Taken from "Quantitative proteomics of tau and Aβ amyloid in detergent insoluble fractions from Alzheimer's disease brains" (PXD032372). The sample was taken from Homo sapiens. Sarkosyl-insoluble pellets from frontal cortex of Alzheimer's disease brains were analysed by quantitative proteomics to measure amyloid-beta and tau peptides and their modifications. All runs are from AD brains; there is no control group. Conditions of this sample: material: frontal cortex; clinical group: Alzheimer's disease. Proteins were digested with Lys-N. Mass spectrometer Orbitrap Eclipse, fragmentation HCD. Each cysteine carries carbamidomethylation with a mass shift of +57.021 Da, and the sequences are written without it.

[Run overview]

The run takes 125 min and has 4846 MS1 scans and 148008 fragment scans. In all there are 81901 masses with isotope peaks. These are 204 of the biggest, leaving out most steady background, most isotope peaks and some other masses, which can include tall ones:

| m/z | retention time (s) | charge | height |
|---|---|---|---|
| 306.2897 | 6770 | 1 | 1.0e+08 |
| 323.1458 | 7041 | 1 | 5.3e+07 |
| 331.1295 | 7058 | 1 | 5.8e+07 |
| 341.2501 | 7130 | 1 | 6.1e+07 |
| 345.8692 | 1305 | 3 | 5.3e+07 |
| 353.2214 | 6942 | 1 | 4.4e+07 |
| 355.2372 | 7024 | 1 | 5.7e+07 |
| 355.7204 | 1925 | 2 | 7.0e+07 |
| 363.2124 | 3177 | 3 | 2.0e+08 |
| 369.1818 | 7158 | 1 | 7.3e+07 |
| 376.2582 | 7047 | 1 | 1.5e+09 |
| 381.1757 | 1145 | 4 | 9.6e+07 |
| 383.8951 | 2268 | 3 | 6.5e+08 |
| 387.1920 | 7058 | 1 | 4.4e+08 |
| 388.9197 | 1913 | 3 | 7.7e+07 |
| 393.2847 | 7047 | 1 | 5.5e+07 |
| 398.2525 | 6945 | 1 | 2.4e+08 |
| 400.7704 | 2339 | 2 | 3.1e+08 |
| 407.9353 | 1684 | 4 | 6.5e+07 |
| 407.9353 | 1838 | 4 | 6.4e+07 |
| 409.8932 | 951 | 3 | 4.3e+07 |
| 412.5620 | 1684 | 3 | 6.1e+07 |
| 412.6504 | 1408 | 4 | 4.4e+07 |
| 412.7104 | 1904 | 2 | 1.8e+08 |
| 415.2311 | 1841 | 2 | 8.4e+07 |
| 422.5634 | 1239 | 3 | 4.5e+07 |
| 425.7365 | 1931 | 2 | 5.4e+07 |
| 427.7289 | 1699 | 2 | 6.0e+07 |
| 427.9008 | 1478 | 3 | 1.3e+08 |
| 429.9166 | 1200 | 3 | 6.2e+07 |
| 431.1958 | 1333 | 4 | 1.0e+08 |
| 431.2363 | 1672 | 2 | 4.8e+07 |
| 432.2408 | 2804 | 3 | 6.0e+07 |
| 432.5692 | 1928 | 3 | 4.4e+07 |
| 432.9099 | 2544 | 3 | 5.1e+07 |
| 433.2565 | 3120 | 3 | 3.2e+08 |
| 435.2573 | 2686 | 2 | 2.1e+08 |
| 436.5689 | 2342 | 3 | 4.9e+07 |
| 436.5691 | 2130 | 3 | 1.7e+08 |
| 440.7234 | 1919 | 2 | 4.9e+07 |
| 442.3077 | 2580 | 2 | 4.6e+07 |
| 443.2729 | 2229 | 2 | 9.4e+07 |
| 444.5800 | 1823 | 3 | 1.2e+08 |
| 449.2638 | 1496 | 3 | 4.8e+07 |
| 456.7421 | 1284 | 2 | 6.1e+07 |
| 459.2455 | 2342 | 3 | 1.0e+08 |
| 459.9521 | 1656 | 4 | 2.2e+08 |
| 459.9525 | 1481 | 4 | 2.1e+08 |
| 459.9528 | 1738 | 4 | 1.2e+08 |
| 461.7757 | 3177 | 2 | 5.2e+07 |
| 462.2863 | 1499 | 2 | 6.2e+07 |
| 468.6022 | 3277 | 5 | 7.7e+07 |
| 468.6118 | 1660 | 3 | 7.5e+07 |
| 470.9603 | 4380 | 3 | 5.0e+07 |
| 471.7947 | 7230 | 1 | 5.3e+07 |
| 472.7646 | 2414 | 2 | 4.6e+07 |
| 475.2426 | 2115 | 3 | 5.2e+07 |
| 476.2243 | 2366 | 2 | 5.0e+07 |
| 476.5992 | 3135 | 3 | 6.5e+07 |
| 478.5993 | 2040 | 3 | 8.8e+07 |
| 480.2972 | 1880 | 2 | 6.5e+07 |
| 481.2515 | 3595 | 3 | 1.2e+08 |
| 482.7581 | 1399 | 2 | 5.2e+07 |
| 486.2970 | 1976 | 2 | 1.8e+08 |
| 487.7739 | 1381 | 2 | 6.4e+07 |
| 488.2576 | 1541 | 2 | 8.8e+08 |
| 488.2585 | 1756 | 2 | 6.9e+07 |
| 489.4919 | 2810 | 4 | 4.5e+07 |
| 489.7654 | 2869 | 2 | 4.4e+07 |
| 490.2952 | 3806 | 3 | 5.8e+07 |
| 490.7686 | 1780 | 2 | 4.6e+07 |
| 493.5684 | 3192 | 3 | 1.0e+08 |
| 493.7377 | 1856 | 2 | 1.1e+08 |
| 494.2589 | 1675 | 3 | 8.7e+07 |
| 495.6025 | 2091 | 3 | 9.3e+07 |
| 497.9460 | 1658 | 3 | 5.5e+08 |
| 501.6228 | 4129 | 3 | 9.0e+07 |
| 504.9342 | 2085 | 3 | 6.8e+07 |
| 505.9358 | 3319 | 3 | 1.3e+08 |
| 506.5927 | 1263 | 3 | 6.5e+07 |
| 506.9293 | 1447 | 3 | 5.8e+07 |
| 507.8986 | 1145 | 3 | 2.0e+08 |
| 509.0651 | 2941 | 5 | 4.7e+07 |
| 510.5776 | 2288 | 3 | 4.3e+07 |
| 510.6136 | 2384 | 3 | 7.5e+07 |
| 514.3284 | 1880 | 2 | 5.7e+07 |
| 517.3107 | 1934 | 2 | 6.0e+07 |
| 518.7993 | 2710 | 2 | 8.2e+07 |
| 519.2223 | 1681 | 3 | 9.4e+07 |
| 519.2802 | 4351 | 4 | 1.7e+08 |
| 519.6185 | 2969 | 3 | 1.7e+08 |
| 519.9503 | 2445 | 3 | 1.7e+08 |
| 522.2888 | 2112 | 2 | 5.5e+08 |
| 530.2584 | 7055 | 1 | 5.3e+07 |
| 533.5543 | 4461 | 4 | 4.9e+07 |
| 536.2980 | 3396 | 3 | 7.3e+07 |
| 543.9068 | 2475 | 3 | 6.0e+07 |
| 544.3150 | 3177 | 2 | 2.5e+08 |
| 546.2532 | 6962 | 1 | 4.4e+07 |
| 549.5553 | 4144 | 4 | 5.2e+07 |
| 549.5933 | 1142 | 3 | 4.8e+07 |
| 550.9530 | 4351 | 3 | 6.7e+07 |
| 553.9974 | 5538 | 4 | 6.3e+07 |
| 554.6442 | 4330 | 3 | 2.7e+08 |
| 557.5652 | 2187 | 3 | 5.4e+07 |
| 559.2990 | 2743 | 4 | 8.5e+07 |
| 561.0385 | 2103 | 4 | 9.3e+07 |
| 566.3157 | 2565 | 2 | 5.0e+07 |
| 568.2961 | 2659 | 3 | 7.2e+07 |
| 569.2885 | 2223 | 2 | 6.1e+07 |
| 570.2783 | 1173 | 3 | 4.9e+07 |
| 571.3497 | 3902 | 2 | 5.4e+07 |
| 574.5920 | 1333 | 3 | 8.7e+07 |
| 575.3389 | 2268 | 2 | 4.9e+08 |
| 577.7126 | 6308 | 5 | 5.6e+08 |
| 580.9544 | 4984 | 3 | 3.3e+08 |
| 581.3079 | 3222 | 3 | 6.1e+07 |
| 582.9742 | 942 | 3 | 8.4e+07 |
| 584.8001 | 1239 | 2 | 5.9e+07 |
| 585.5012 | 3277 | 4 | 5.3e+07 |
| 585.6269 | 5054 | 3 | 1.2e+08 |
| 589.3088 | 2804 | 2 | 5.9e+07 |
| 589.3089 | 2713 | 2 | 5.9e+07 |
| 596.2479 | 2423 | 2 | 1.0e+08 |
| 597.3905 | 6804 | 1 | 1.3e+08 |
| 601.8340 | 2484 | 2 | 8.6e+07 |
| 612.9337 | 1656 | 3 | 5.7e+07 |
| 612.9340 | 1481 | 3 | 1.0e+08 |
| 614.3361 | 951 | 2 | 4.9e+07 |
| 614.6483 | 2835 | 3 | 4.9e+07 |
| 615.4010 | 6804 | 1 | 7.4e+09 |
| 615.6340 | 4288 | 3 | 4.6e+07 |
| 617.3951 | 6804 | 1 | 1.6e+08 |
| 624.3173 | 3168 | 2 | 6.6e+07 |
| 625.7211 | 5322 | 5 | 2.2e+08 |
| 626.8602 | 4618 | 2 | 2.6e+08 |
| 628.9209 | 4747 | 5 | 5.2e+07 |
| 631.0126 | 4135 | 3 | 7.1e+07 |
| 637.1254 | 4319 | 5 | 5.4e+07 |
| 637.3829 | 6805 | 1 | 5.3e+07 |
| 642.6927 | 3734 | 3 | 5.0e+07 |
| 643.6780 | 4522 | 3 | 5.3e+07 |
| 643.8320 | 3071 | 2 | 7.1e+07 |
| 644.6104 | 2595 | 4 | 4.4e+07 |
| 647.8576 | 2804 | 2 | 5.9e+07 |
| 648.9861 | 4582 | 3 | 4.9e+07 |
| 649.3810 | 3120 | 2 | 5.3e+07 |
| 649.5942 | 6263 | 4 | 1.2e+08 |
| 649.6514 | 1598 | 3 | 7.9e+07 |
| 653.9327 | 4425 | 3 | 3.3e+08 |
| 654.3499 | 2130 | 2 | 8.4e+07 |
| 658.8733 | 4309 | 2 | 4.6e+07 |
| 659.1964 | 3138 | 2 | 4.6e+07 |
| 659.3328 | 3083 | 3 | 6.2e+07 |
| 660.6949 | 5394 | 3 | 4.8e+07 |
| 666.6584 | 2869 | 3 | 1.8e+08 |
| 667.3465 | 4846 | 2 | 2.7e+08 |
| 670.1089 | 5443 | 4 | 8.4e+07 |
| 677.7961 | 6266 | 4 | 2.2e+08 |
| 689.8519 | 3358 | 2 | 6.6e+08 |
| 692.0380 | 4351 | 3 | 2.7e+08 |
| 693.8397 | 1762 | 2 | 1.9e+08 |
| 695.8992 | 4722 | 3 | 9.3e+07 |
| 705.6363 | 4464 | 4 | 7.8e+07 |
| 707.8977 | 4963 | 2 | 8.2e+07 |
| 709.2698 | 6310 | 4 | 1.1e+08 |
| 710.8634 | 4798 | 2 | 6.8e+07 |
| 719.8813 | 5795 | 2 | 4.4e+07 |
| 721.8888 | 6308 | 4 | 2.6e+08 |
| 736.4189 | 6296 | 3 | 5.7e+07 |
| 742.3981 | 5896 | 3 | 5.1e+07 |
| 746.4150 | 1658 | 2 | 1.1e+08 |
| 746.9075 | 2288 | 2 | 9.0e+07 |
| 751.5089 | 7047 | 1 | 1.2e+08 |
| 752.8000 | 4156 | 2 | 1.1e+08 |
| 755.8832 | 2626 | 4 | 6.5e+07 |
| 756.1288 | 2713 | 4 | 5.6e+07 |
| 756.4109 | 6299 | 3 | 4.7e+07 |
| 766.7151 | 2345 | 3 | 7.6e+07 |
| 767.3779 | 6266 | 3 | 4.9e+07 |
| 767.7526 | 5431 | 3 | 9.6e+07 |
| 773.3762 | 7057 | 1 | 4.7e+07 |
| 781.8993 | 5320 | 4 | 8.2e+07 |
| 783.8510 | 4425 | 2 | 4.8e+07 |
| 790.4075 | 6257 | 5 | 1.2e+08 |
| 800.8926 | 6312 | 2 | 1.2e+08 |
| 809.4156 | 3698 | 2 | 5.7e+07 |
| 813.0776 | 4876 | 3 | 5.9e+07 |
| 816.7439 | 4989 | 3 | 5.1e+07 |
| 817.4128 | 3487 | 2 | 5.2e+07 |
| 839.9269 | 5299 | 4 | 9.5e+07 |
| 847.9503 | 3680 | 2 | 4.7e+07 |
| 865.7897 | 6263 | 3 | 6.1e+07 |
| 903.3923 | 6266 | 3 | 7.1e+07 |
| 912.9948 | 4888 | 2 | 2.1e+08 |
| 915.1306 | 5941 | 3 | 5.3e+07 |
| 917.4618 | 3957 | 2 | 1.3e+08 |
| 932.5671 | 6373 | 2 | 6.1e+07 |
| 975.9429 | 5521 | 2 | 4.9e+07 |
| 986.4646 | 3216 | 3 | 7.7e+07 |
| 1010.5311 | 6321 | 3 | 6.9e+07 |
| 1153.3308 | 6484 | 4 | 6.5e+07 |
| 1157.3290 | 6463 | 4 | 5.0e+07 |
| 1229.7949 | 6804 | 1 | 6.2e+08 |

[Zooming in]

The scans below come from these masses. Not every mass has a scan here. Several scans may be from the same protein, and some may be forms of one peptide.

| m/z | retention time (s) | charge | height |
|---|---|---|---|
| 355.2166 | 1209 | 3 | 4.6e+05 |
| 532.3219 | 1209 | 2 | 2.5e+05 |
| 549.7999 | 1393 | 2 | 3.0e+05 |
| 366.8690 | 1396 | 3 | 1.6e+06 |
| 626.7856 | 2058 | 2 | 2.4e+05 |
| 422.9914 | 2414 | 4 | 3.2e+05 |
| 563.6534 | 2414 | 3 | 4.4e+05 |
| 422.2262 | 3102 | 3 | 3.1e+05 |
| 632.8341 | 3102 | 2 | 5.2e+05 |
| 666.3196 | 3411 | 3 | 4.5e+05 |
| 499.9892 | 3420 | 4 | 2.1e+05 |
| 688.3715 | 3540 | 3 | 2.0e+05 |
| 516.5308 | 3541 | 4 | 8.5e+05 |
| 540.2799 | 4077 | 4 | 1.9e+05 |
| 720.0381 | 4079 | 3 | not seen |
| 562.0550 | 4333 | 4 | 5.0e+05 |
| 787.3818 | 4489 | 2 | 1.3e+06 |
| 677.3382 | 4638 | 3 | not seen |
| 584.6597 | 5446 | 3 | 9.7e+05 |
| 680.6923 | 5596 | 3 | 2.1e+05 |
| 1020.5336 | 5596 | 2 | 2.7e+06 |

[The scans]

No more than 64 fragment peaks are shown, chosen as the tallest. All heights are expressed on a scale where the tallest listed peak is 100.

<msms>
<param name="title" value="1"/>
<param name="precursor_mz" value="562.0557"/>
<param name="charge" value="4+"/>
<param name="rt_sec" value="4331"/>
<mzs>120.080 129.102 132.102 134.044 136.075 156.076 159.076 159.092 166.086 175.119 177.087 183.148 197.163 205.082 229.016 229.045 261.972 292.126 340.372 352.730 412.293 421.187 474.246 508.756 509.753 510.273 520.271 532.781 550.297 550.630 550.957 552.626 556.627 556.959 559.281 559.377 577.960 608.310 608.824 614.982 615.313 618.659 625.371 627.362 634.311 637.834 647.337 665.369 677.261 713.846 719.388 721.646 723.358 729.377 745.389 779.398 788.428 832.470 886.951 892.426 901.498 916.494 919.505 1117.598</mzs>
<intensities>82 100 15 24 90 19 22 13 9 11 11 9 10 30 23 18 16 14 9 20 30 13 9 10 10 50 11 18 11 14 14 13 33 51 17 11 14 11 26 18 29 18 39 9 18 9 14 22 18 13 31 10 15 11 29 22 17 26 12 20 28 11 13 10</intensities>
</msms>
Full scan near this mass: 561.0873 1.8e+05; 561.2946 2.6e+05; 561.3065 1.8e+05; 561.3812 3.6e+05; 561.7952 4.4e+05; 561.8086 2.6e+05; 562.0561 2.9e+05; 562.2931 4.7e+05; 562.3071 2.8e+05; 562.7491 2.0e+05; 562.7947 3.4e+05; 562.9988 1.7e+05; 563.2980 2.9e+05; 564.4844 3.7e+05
Peak annotations:
y(4): 510.273
y(5) +H: 647.337
y(8) 2+ +EEL: 509.753
y(9) 2+ +V: 559.281
y(10) 2+ +V: 608.824
y(11) 2+ +I: 665.369
b(7): 625.371
b(8) +Y: 788.428
b(9) +Q: 916.494
b(3)-H2O 2+: 120.080
Imm-Y: 136.075
Possible peptides:
1. KGAPISAYQIVVEELHPHRT | probable, 90%
Source protein: Receptor-type tyrosine-protein phosphatase kappa (PTPRK, Q15262)
Probably mixed in: KAVIFCLSAD (2+, m/z 562.29): y(1) 134.044, y(2) 205.082, b(4) 412.293, b(6) 719.388, b(7) 832.470, b(8) 919.505

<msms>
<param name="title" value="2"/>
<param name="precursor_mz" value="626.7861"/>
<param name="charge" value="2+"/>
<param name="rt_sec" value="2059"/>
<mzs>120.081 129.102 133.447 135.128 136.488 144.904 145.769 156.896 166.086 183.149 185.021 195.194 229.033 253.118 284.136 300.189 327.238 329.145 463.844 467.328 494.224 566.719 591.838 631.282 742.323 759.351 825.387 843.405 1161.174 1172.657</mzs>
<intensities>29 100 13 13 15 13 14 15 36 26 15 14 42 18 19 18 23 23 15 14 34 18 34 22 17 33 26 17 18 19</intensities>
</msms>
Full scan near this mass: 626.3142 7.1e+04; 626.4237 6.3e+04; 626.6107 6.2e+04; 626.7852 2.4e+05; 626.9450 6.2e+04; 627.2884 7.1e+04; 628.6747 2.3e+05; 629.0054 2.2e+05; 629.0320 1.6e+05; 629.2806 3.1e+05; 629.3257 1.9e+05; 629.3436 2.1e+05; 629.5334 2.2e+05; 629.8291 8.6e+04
Peak annotations:
y(1) +F: 166.086
y(2) +S: 253.118
y(5) +PSG: 494.224
b(5): 631.282
b(6) +Q: 759.351
b(6)-NH3: 742.323
internal PSGS: 329.145
Imm-F: 120.081
Possible peptides:
1. KCENVQPSGSF | probable, 90%
Source protein: Serine dehydratase-like (SDSL, Q96GA7)

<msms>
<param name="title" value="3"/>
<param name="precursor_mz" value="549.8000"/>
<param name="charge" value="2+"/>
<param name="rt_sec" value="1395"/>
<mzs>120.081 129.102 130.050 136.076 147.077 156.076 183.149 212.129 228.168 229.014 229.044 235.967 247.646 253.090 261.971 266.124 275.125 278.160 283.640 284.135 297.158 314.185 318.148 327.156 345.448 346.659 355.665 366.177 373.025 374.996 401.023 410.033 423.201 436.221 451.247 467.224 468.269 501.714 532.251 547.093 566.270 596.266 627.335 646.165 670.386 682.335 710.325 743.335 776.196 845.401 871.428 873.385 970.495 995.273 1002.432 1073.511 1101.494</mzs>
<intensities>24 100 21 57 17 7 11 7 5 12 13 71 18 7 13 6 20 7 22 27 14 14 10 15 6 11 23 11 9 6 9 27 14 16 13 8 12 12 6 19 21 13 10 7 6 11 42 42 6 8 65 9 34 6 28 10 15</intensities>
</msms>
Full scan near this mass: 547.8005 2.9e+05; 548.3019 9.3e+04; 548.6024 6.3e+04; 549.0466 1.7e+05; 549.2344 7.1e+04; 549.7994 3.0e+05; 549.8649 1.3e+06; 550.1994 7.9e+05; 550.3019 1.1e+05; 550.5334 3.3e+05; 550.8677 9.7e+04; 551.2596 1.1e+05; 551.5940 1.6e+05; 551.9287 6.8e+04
Peak annotations:
y(3) +ERY: 467.224
y(4) +E: 596.266
y(5) +F: 743.335
y(6) +K: 871.428
y(6) 2+: 436.221
y(7) +V: 970.495
b(2) +KV: 228.168
Imm-F: 120.081
Imm-Y: 136.076
Possible peptides:
1. KVKFEERY | confident, 99%
Source protein: Large ribosomal subunit protein eL27 (RPL27, P61353)

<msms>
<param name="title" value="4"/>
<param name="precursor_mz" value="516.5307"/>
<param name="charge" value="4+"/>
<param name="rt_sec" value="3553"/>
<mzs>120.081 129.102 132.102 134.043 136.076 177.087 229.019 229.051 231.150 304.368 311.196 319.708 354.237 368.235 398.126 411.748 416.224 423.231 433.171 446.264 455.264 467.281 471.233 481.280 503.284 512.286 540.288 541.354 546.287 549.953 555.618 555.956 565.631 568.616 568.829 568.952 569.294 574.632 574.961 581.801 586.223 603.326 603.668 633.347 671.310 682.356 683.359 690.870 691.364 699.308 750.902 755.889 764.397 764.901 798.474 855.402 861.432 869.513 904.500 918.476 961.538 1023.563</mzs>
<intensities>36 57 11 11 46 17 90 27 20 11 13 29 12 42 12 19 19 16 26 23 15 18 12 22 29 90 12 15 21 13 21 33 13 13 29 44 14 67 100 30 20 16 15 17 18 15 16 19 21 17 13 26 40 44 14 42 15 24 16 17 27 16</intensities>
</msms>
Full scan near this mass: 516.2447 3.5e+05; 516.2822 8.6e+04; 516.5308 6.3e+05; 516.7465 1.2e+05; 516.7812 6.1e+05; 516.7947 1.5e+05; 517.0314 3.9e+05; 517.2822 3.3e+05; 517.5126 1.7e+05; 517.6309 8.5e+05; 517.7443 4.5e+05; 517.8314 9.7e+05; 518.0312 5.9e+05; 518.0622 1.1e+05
Peak annotations:
b(2) 2+ +KK: 129.102
b(5) +RGA: 541.354
b(6) 2+ +P: 319.708
b(7) 2+ +P: 368.235
b(8) 2+ +S: 411.748
b(9) 2+ +S: 455.264
b(10) +N: 1023.563
b(10) 2+: 512.286
b(11) 2+ +I: 568.829
b(12) 2+ +E: 633.347
b(13) 2+ +D: 690.870
b(14) 2+ +F: 764.397
b(15) 3+ +H: 555.618
b(16) 2+ +G: 861.432
b(16) 3+: 574.632
b(6)-NH3 2+: 311.196
b(9)-H2O 2+: 446.264
b(10)-H2O 2+: 503.284
b(13)-NH3 2+: 682.356
b(14)-NH3 2+: 755.889
Imm-F: 120.081
b(15) 3+ M+1: 555.956
b(16) 3+ M+1: 574.961
b(14) 2+ M+1: 764.901
Possible peptides:
1. KKRGAPPSSNIEDFHGLLP | confident, 99%
Source protein: Matrin-3 (MATR3, P43243)

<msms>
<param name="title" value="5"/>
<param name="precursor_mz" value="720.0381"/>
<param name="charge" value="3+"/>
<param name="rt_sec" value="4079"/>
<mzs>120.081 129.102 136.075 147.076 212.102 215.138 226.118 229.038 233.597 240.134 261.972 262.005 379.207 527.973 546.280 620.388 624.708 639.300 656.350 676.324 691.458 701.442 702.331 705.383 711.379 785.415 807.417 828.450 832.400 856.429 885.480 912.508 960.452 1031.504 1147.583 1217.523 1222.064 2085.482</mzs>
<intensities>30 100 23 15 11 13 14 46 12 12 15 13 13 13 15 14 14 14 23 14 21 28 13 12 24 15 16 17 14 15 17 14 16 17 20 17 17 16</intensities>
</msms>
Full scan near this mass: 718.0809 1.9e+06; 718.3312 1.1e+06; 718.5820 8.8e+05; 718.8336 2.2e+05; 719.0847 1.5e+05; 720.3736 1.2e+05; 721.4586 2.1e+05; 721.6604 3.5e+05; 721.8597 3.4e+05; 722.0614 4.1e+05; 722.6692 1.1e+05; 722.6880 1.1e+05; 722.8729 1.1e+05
Peak annotations:
y(4): 546.280
y(8): 960.452
y(9) +A: 1031.504
b(2) 2+ +KK: 129.102
b(8) 2+: 379.207
b(9) +A: 828.450
Possible peptides:
1. KKAEAAASALADADADLEERL | probable, 90%
Source protein: Charged multivesicular body protein 2a (CHMP2A, O43633)

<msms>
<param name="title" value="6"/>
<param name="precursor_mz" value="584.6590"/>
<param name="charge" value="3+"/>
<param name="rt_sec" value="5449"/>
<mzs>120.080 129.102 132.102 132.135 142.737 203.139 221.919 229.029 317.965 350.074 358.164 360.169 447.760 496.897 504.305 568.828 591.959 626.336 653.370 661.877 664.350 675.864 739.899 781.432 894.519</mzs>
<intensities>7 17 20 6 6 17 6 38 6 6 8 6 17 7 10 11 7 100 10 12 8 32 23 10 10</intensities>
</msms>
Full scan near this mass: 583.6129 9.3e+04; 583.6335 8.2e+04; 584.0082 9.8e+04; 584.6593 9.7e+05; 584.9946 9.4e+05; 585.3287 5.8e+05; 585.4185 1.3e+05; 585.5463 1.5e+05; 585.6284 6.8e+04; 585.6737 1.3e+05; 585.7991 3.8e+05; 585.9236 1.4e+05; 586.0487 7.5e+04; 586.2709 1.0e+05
Peak annotations:
y(1) +L: 132.102
y(2) +A: 203.139
b(6): 653.370
b(7) +Q: 781.432
b(8) +L: 894.519
b(8) 2+: 447.760
b(9) 2+ +L: 504.305
b(10) 2+ +E: 568.828
b(11) 2+ +D: 626.336
b(12) 2+ +V: 675.864
b(13) 2+ +Q: 739.899
internal LED: 358.164
Possible peptides:
1. KRPEAAQLLEDVQAAL | confident, 99%
Source protein: Cysteine--tRNA ligase, cytoplasmic (CARS1, P49589)

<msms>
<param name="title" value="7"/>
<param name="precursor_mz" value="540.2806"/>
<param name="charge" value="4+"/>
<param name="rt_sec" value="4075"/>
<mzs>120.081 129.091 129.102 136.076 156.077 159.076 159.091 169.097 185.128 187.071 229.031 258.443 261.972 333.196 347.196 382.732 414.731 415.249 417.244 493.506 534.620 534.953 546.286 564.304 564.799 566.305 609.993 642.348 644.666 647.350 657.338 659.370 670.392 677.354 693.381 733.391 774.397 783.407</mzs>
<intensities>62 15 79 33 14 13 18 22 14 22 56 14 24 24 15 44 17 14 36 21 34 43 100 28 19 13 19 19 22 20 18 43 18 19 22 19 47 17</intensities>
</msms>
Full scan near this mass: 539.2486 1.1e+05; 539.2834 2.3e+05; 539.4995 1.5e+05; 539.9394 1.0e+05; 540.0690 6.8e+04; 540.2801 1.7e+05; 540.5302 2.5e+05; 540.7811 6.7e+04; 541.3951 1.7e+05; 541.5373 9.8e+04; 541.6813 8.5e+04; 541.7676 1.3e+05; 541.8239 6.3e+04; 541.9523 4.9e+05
Peak annotations:
y(3) +ERL: 417.244
y(4) +E: 546.286
y(5) +L: 659.370
y(6) +D: 774.397
b(2) 2+ +KK: 129.102
b(7): 670.392
b(9) 2+ +SA: 414.731
b(12) 2+ +LAD: 564.304
b(14) 2+ +AD: 657.338
y(5)-NH3: 642.348
Possible peptides:
1. KKAEAAASALADADADLEERL | probable, 90%
Source protein: Charged multivesicular body protein 2a (CHMP2A, O43633)

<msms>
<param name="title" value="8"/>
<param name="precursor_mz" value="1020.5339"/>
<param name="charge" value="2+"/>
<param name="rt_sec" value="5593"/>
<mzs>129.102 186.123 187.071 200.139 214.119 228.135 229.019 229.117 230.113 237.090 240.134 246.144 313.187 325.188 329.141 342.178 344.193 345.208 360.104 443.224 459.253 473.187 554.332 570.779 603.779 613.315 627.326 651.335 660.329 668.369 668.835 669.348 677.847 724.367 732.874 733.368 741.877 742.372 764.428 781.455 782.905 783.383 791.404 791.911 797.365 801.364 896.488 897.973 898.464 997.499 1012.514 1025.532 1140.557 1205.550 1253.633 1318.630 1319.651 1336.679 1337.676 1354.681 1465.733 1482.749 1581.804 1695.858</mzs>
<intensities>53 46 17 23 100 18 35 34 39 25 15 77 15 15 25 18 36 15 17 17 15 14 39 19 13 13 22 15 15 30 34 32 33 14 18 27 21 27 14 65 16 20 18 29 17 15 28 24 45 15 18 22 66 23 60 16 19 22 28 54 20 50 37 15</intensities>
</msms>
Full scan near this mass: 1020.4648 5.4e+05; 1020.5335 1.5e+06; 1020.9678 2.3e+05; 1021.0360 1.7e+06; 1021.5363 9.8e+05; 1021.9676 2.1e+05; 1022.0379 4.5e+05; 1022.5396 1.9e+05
Peak annotations:
y(2) +NL: 246.144
y(3) +V: 345.208
y(4) +N: 459.253
b(3) +KQS: 344.193
b(5) +PI: 554.332
b(6) +N: 668.369
b(7) +I: 781.455
b(8) +D: 896.488
b(9) +E: 1025.532
b(10) +D: 1140.557
b(10) 2+: 570.779
b(11) +L: 1253.633
b(11) 2+: 627.326
b(12) +T: 1354.681
b(12) 2+: 677.847
b(13) +Q: 1482.749
b(13) 2+: 741.877
b(14) +V: 1581.804
b(14) 2+: 791.404
b(15) +N: 1695.858
b(16) 2+ +V: 897.973
y(2)-H2O: 228.135
y(2)-NH3: 229.117
y(6)-NH3: 669.348
b(2)-NH3: 240.134
b(6)-NH3: 651.335
b(7)-NH3: 764.428
b(12)-H2O: 1336.679
b(12)-NH3: 1337.676
b(12)-H2O 2+: 668.835
b(13)-NH3: 1465.733
b(13)-H2O 2+: 732.874
b(13)-NH3 2+: 733.368
b(14)-NH3 2+: 782.905
internal VN-CO: 186.123
internal VN: 214.119
internal TQ: 230.113
internal VNV: 313.187
internal PIN: 325.188
internal QVN: 342.178
internal DED: 360.104
internal TQVN: 443.224
internal IDED: 473.187
b(13) 2+ M+1: 742.372
b(14) 2+ M+1: 791.911
Possible peptides:
1. KQSPINIDEDLTQVNVNL | confident, 99%
Source protein: Receptor-type tyrosine-protein phosphatase zeta (PTPRZ1, P23471)

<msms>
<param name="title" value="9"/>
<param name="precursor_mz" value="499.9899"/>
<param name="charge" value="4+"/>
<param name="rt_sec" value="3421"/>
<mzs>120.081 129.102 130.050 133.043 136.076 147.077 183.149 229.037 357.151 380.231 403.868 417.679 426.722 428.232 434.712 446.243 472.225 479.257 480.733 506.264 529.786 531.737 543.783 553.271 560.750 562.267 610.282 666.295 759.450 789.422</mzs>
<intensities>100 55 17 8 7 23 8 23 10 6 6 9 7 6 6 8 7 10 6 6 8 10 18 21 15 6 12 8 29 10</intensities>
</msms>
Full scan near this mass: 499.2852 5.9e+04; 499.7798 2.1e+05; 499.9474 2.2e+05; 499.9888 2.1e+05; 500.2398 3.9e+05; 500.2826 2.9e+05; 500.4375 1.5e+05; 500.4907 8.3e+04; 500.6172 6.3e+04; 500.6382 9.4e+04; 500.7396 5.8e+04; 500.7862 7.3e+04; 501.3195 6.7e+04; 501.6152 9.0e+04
Peak annotations:
y(3) +HSN: 357.151
y(5) +PV: 553.271
b(4): 446.243
b(8) 2+: 472.225
b(11) 2+ +ICD: 666.295
y(10)-H2O 2+: 562.267
b(4)-H2O: 428.232
Imm-C(cam): 133.043
Imm-Y: 136.076
Possible peptides:
1. KGYPHLCSICDLPVHSN | probable, 90%
Source protein: Matrin-3 (MATR3, P43243)

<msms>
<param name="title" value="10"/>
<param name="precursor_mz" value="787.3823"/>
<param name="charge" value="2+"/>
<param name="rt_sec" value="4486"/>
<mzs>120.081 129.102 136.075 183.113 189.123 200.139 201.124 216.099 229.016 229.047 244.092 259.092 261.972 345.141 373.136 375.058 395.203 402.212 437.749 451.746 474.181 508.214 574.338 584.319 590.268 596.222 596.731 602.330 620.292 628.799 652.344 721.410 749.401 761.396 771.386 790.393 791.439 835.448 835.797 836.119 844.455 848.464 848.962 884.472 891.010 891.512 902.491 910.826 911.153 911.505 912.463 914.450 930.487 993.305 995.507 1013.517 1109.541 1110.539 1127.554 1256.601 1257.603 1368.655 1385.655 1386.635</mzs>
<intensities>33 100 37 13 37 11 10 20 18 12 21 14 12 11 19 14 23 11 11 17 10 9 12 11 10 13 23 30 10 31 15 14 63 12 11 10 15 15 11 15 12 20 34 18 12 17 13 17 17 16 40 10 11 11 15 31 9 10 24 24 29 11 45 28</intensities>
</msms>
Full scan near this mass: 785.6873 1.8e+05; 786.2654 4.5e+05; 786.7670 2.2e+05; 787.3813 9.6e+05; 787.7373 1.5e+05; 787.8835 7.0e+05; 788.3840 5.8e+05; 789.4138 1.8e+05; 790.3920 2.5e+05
Peak annotations:
y(2) +VA: 189.123
b(3) +KLC: 402.212
b(5) +SL: 602.330
b(6) +F: 749.401
b(7) +Y: 912.463
b(8) +T: 1013.517
b(9) +N: 1127.554
b(10) +E: 1256.601
b(10) 2+: 628.799
b(11) +E: 1385.655
b(5)-H2O: 584.319
b(8)-H2O: 995.507
b(9)-H2O: 1109.541
b(9)-NH3: 1110.539
b(10)-NH3 2+: 620.292
a(5): 574.338
a(6): 721.410
a(7): 884.472
internal TNE: 345.141
internal NEE: 373.136
internal TNEE: 474.181
Imm-F: 120.081
Imm-Y: 136.075
b(10) M+1: 1257.603
Possible peptides:
1. KLCSLFYTNEEVA | confident, 99%
Source protein: Matrin-3 (MATR3, P43243)

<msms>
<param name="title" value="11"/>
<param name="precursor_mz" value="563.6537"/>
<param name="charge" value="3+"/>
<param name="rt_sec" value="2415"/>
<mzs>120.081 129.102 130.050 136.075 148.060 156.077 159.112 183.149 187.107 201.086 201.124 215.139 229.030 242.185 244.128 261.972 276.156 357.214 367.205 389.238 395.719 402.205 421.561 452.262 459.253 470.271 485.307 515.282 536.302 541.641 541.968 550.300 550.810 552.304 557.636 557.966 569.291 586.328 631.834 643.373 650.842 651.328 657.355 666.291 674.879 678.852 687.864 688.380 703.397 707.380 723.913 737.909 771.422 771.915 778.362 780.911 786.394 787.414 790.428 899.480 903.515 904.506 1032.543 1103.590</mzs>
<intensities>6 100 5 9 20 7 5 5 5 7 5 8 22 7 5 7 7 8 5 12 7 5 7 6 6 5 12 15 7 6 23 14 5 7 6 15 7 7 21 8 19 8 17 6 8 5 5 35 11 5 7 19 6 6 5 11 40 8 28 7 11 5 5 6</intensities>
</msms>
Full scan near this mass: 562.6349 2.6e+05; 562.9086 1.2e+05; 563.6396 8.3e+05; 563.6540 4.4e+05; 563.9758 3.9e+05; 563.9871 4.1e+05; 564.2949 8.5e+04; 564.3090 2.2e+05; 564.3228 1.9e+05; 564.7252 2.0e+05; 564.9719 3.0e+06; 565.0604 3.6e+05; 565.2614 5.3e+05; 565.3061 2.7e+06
Peak annotations:
y(2) +VP: 215.139
b(2) +KD: 244.128
b(3) +I: 357.214
b(4) +K: 485.307
b(10) 2+: 550.300
b(11) 2+ +Y: 631.834
b(12) 2+ +L: 688.380
b(13) 2+ +V: 737.909
y(14)-H2O 2+: 771.915
Imm-Y: 136.075
Possible peptides:
1. KDIKPAATHHYLVVP | confident, 99%
Source protein: Adenosine 5'-monophosphoramidase HINT3 (HINT3, Q9NQE9)

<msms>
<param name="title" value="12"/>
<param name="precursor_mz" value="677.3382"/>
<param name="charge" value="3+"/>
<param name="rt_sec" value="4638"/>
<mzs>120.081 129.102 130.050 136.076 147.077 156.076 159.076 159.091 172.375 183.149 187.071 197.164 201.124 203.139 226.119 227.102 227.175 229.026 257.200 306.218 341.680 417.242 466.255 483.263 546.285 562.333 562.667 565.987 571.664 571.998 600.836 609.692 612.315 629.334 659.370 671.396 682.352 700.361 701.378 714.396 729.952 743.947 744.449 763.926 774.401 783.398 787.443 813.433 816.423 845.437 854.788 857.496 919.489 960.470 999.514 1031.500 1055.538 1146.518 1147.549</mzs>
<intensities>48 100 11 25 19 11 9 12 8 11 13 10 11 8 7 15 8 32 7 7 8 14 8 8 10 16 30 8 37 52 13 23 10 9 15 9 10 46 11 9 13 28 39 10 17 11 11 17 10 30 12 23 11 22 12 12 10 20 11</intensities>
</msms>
Relative to scan 5, this peptide measures about 128.10 Da lighter. Shared peaks include that scan's y(4), y(8) and y(9). Moved by the same mass: that scan's b(9) to 700.361 (b(8) here).
Peak annotations:
y(3) +ERL: 417.242
y(4) +E: 546.285
y(5) +L: 659.370
y(6) +D: 774.401
y(7) +A: 845.437
y(8) +D: 960.470
y(9) +A: 1031.500
y(10) +D: 1146.518
b(7): 629.334
b(8) +A: 700.361
b(9) +L: 813.433
b(11) +AD: 999.514
b(8)-H2O: 682.352
b(8)-H2O 2+: 341.680
Possible peptides:
1. KAEAAASALADADADLEERL | confident, 99%
Source protein: Charged multivesicular body protein 2a (CHMP2A, O43633)

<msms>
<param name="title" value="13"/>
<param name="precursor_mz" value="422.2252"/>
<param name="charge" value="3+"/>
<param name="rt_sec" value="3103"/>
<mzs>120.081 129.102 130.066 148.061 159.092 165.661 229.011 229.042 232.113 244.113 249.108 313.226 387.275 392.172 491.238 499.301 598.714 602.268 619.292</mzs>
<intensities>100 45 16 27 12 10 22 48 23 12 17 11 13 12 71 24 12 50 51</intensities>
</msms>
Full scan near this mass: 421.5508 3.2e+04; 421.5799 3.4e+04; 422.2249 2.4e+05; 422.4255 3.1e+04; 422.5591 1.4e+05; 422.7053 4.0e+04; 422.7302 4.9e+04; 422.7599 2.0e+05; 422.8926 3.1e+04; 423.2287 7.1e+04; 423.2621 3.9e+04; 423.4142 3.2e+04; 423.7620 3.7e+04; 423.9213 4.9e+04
Peak annotations:
y(4): 491.238
y(5) +Q: 619.292
b(3) +KAL: 313.226
b(4) +W: 499.301
y(5)-NH3: 602.268
Imm-F: 120.081
Imm-W: 159.092
Possible peptides:
1. KALWFQGRCV | probable, 90%
Source protein: Matrin-3 (MATR3, P43243)

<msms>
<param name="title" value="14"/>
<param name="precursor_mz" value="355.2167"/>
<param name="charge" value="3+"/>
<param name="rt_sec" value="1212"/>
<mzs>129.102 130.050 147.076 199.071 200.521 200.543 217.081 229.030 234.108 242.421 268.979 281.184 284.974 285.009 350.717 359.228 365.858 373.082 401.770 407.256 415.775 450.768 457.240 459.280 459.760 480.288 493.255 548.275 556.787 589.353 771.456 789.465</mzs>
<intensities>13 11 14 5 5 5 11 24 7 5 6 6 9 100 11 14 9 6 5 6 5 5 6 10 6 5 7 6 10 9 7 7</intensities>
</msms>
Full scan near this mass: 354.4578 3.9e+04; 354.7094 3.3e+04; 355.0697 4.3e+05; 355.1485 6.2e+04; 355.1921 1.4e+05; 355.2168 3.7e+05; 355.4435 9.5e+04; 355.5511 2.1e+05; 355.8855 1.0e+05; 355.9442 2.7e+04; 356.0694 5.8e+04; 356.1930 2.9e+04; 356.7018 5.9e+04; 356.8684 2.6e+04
Peak annotations:
y(1) +Q: 147.076
y(2) +S: 234.108
b(6) 2+: 359.228
b(7) 2+ +L: 415.775
y(1)-NH3: 130.050
y(2)-NH3: 217.081
y(8)-NH3 2+: 459.760
b(6)-NH3 2+: 350.717
b(7)-NH3 2+: 407.256
internal PVRVH: 589.353
Possible peptides:
1. KPVRVHLSQ | probable, 90%
Source protein: Matrin-3 (MATR3, P43243)

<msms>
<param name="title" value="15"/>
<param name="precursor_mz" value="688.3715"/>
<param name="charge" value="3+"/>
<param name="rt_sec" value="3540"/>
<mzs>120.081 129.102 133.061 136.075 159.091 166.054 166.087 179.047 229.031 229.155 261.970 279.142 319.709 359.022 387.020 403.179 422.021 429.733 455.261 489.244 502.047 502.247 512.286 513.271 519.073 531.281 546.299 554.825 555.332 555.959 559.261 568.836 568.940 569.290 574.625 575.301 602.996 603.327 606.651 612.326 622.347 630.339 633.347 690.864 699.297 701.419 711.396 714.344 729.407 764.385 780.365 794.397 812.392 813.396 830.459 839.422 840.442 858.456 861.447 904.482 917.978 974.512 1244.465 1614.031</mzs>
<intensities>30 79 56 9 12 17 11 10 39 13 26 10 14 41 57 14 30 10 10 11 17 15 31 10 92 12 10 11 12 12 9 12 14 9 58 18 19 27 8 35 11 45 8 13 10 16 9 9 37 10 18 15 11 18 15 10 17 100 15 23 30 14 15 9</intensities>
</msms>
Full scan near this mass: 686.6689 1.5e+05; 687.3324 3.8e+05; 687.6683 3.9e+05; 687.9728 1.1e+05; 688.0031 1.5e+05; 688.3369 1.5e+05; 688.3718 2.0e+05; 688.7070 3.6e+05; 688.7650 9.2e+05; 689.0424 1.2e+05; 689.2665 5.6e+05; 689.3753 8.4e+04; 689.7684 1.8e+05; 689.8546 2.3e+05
The same neutral mass as scan 4, in a different charge state and at about the same time. Shared peaks include scan 4's b(6) 2+, b(9) 2+, b(10) 2+, b(11) 2+, b(12) 2+, b(13) 2+, b(14) 2+ and b(16) 2+.
Peak annotations:
y(2) +LP: 229.155
b(2) 2+ +KK: 129.102
b(6) 2+: 319.709
b(9) 2+ +PSS: 455.261
b(10) 2+ +N: 512.286
b(11) 2+ +I: 568.836
b(12) 2+ +E: 633.347
b(13) 2+ +D: 690.864
b(14) 2+ +F: 764.385
b(16) 2+ +HG: 861.447
b(17) 2+ +L: 917.978
b(18) 2+ +L: 974.512
y(10)-NH3 2+: 569.290
Imm-F: 120.081
Possible peptides:
1. KKRGAPPSSNIEDFHGLLP | confident, 99%
Source protein: Matrin-3 (MATR3, P43243)

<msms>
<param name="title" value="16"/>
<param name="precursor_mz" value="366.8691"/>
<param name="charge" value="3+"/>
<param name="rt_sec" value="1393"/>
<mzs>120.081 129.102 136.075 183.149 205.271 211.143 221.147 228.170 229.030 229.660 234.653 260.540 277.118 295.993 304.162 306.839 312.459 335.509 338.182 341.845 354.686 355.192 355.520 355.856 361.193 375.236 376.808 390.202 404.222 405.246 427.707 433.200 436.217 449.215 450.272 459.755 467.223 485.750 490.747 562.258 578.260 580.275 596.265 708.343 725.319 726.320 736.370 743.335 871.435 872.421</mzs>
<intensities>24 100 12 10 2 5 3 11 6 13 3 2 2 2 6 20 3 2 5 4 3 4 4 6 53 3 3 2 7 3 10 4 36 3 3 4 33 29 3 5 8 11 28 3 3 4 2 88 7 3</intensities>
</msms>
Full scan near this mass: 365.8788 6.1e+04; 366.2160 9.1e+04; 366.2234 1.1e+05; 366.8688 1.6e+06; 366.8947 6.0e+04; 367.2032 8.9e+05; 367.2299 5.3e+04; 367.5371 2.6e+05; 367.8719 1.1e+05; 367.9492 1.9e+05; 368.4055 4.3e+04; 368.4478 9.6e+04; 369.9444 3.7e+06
Same neutral mass as scan 3, at another charge and at about the same time. The peaks in common include scan 3's b(2), y(3), y(4), y(5), y(6) and y(6) 2+.
Peak annotations:
y(2) +RY: 338.182
y(3) +E: 467.223
y(4) +E: 596.265
y(5) +F: 743.335
y(6) +K: 871.435
y(6) 2+: 436.217
y(7) 2+ +V: 485.750
b(2) +KV: 228.170
y(3)-H2O: 449.215
y(4)-H2O: 578.260
y(5)-H2O: 725.319
y(6)-NH3 2+: 427.707
b(2)-NH3: 211.143
precursor-NH3 3+: 361.193
internal FE: 277.118
internal VKF: 375.236
internal FEER: 562.258
Imm-F: 120.081
Imm-Y: 136.075
Possible peptides:
1. KVKFEERY | confident, 99%
Source protein: Large ribosomal subunit protein eL27 (RPL27, P61353)

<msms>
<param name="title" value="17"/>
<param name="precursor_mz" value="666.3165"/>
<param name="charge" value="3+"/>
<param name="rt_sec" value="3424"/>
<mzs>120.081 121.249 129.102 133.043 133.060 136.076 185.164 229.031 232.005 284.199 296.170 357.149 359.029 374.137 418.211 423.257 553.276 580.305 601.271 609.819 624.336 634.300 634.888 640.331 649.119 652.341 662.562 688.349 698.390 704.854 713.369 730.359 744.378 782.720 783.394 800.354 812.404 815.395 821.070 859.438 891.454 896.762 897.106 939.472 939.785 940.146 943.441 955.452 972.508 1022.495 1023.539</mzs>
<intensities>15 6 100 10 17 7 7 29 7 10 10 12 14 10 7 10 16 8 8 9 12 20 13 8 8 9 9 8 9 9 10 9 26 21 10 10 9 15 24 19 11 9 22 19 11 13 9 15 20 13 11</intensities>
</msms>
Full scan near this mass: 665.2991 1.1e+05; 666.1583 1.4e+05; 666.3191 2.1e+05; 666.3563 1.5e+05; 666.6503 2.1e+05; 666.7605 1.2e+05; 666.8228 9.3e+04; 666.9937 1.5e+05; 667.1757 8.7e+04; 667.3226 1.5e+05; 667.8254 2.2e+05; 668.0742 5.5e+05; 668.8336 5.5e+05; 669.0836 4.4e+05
Peak annotations:
y(1) +N: 133.060
y(3) +HS: 357.149
y(5) +PV: 553.276
b(8): 943.441
Imm-C(cam): 133.043
Imm-Y: 136.076
Possible peptides:
1. KGYPHLCSICDLPVHSN | probable, 90%
Source protein: Matrin-3 (MATR3, P43243)

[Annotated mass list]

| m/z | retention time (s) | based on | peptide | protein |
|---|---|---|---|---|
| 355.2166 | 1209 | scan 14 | KPVRVHLSQ | MATR3 |
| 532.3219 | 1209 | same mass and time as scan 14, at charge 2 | KPVRVHLSQ | MATR3 |
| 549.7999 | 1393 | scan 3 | KVKFEERY | RPL27 |
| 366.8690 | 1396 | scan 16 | KVKFEERY | RPL27 |
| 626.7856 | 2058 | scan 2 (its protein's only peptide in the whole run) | KCENVQPSGSF | SDSL (rests on one peptide) |
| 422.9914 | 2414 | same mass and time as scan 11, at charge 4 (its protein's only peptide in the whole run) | KDIKPAATHHYLVVP | HINT3 (rests on one peptide) |
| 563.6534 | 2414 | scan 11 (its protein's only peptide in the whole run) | KDIKPAATHHYLVVP | HINT3 (rests on one peptide) |
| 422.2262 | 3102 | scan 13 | KALWFQGRCV | MATR3 |
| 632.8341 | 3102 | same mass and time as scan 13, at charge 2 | KALWFQGRCV | MATR3 |
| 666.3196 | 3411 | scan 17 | KGYPHLCSICDLPVHSN | MATR3 |
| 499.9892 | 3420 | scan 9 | KGYPHLCSICDLPVHSN | MATR3 |
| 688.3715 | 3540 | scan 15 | KKRGAPPSSNIEDFHGLLP | MATR3 |
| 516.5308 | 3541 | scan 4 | KKRGAPPSSNIEDFHGLLP | MATR3 |
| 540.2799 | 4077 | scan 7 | KKAEAAASALADADADLEERL | CHMP2A |
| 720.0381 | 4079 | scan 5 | KKAEAAASALADADADLEERL | CHMP2A |
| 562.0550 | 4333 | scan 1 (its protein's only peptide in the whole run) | KGAPISAYQIVVEELHPHRT | PTPRK (rests on one peptide) |
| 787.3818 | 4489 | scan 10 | KLCSLFYTNEEVA | MATR3 |
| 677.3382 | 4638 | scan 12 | KAEAAASALADADADLEERL | CHMP2A |
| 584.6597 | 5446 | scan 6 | KRPEAAQLLEDVQAAL | CARS1 |
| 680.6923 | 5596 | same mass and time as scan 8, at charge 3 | KQSPINIDEDLTQVNVNL | PTPRZ1 |
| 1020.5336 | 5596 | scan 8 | KQSPINIDEDLTQVNVNL | PTPRZ1 |

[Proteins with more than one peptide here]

- Scans 4, 9, 10, 13, 14, 15 and 17: 5 peptides of Matrin-3 (MATR3, P43243). These scans cover residues 268-303, 464-472, 555-564 and 804-816 of its 847 residues.
- Scans 5, 7 and 12: 2 peptides of Charged multivesicular body protein 2a (CHMP2A, O43633). These scans cover residues 196-216 of its 222 residues.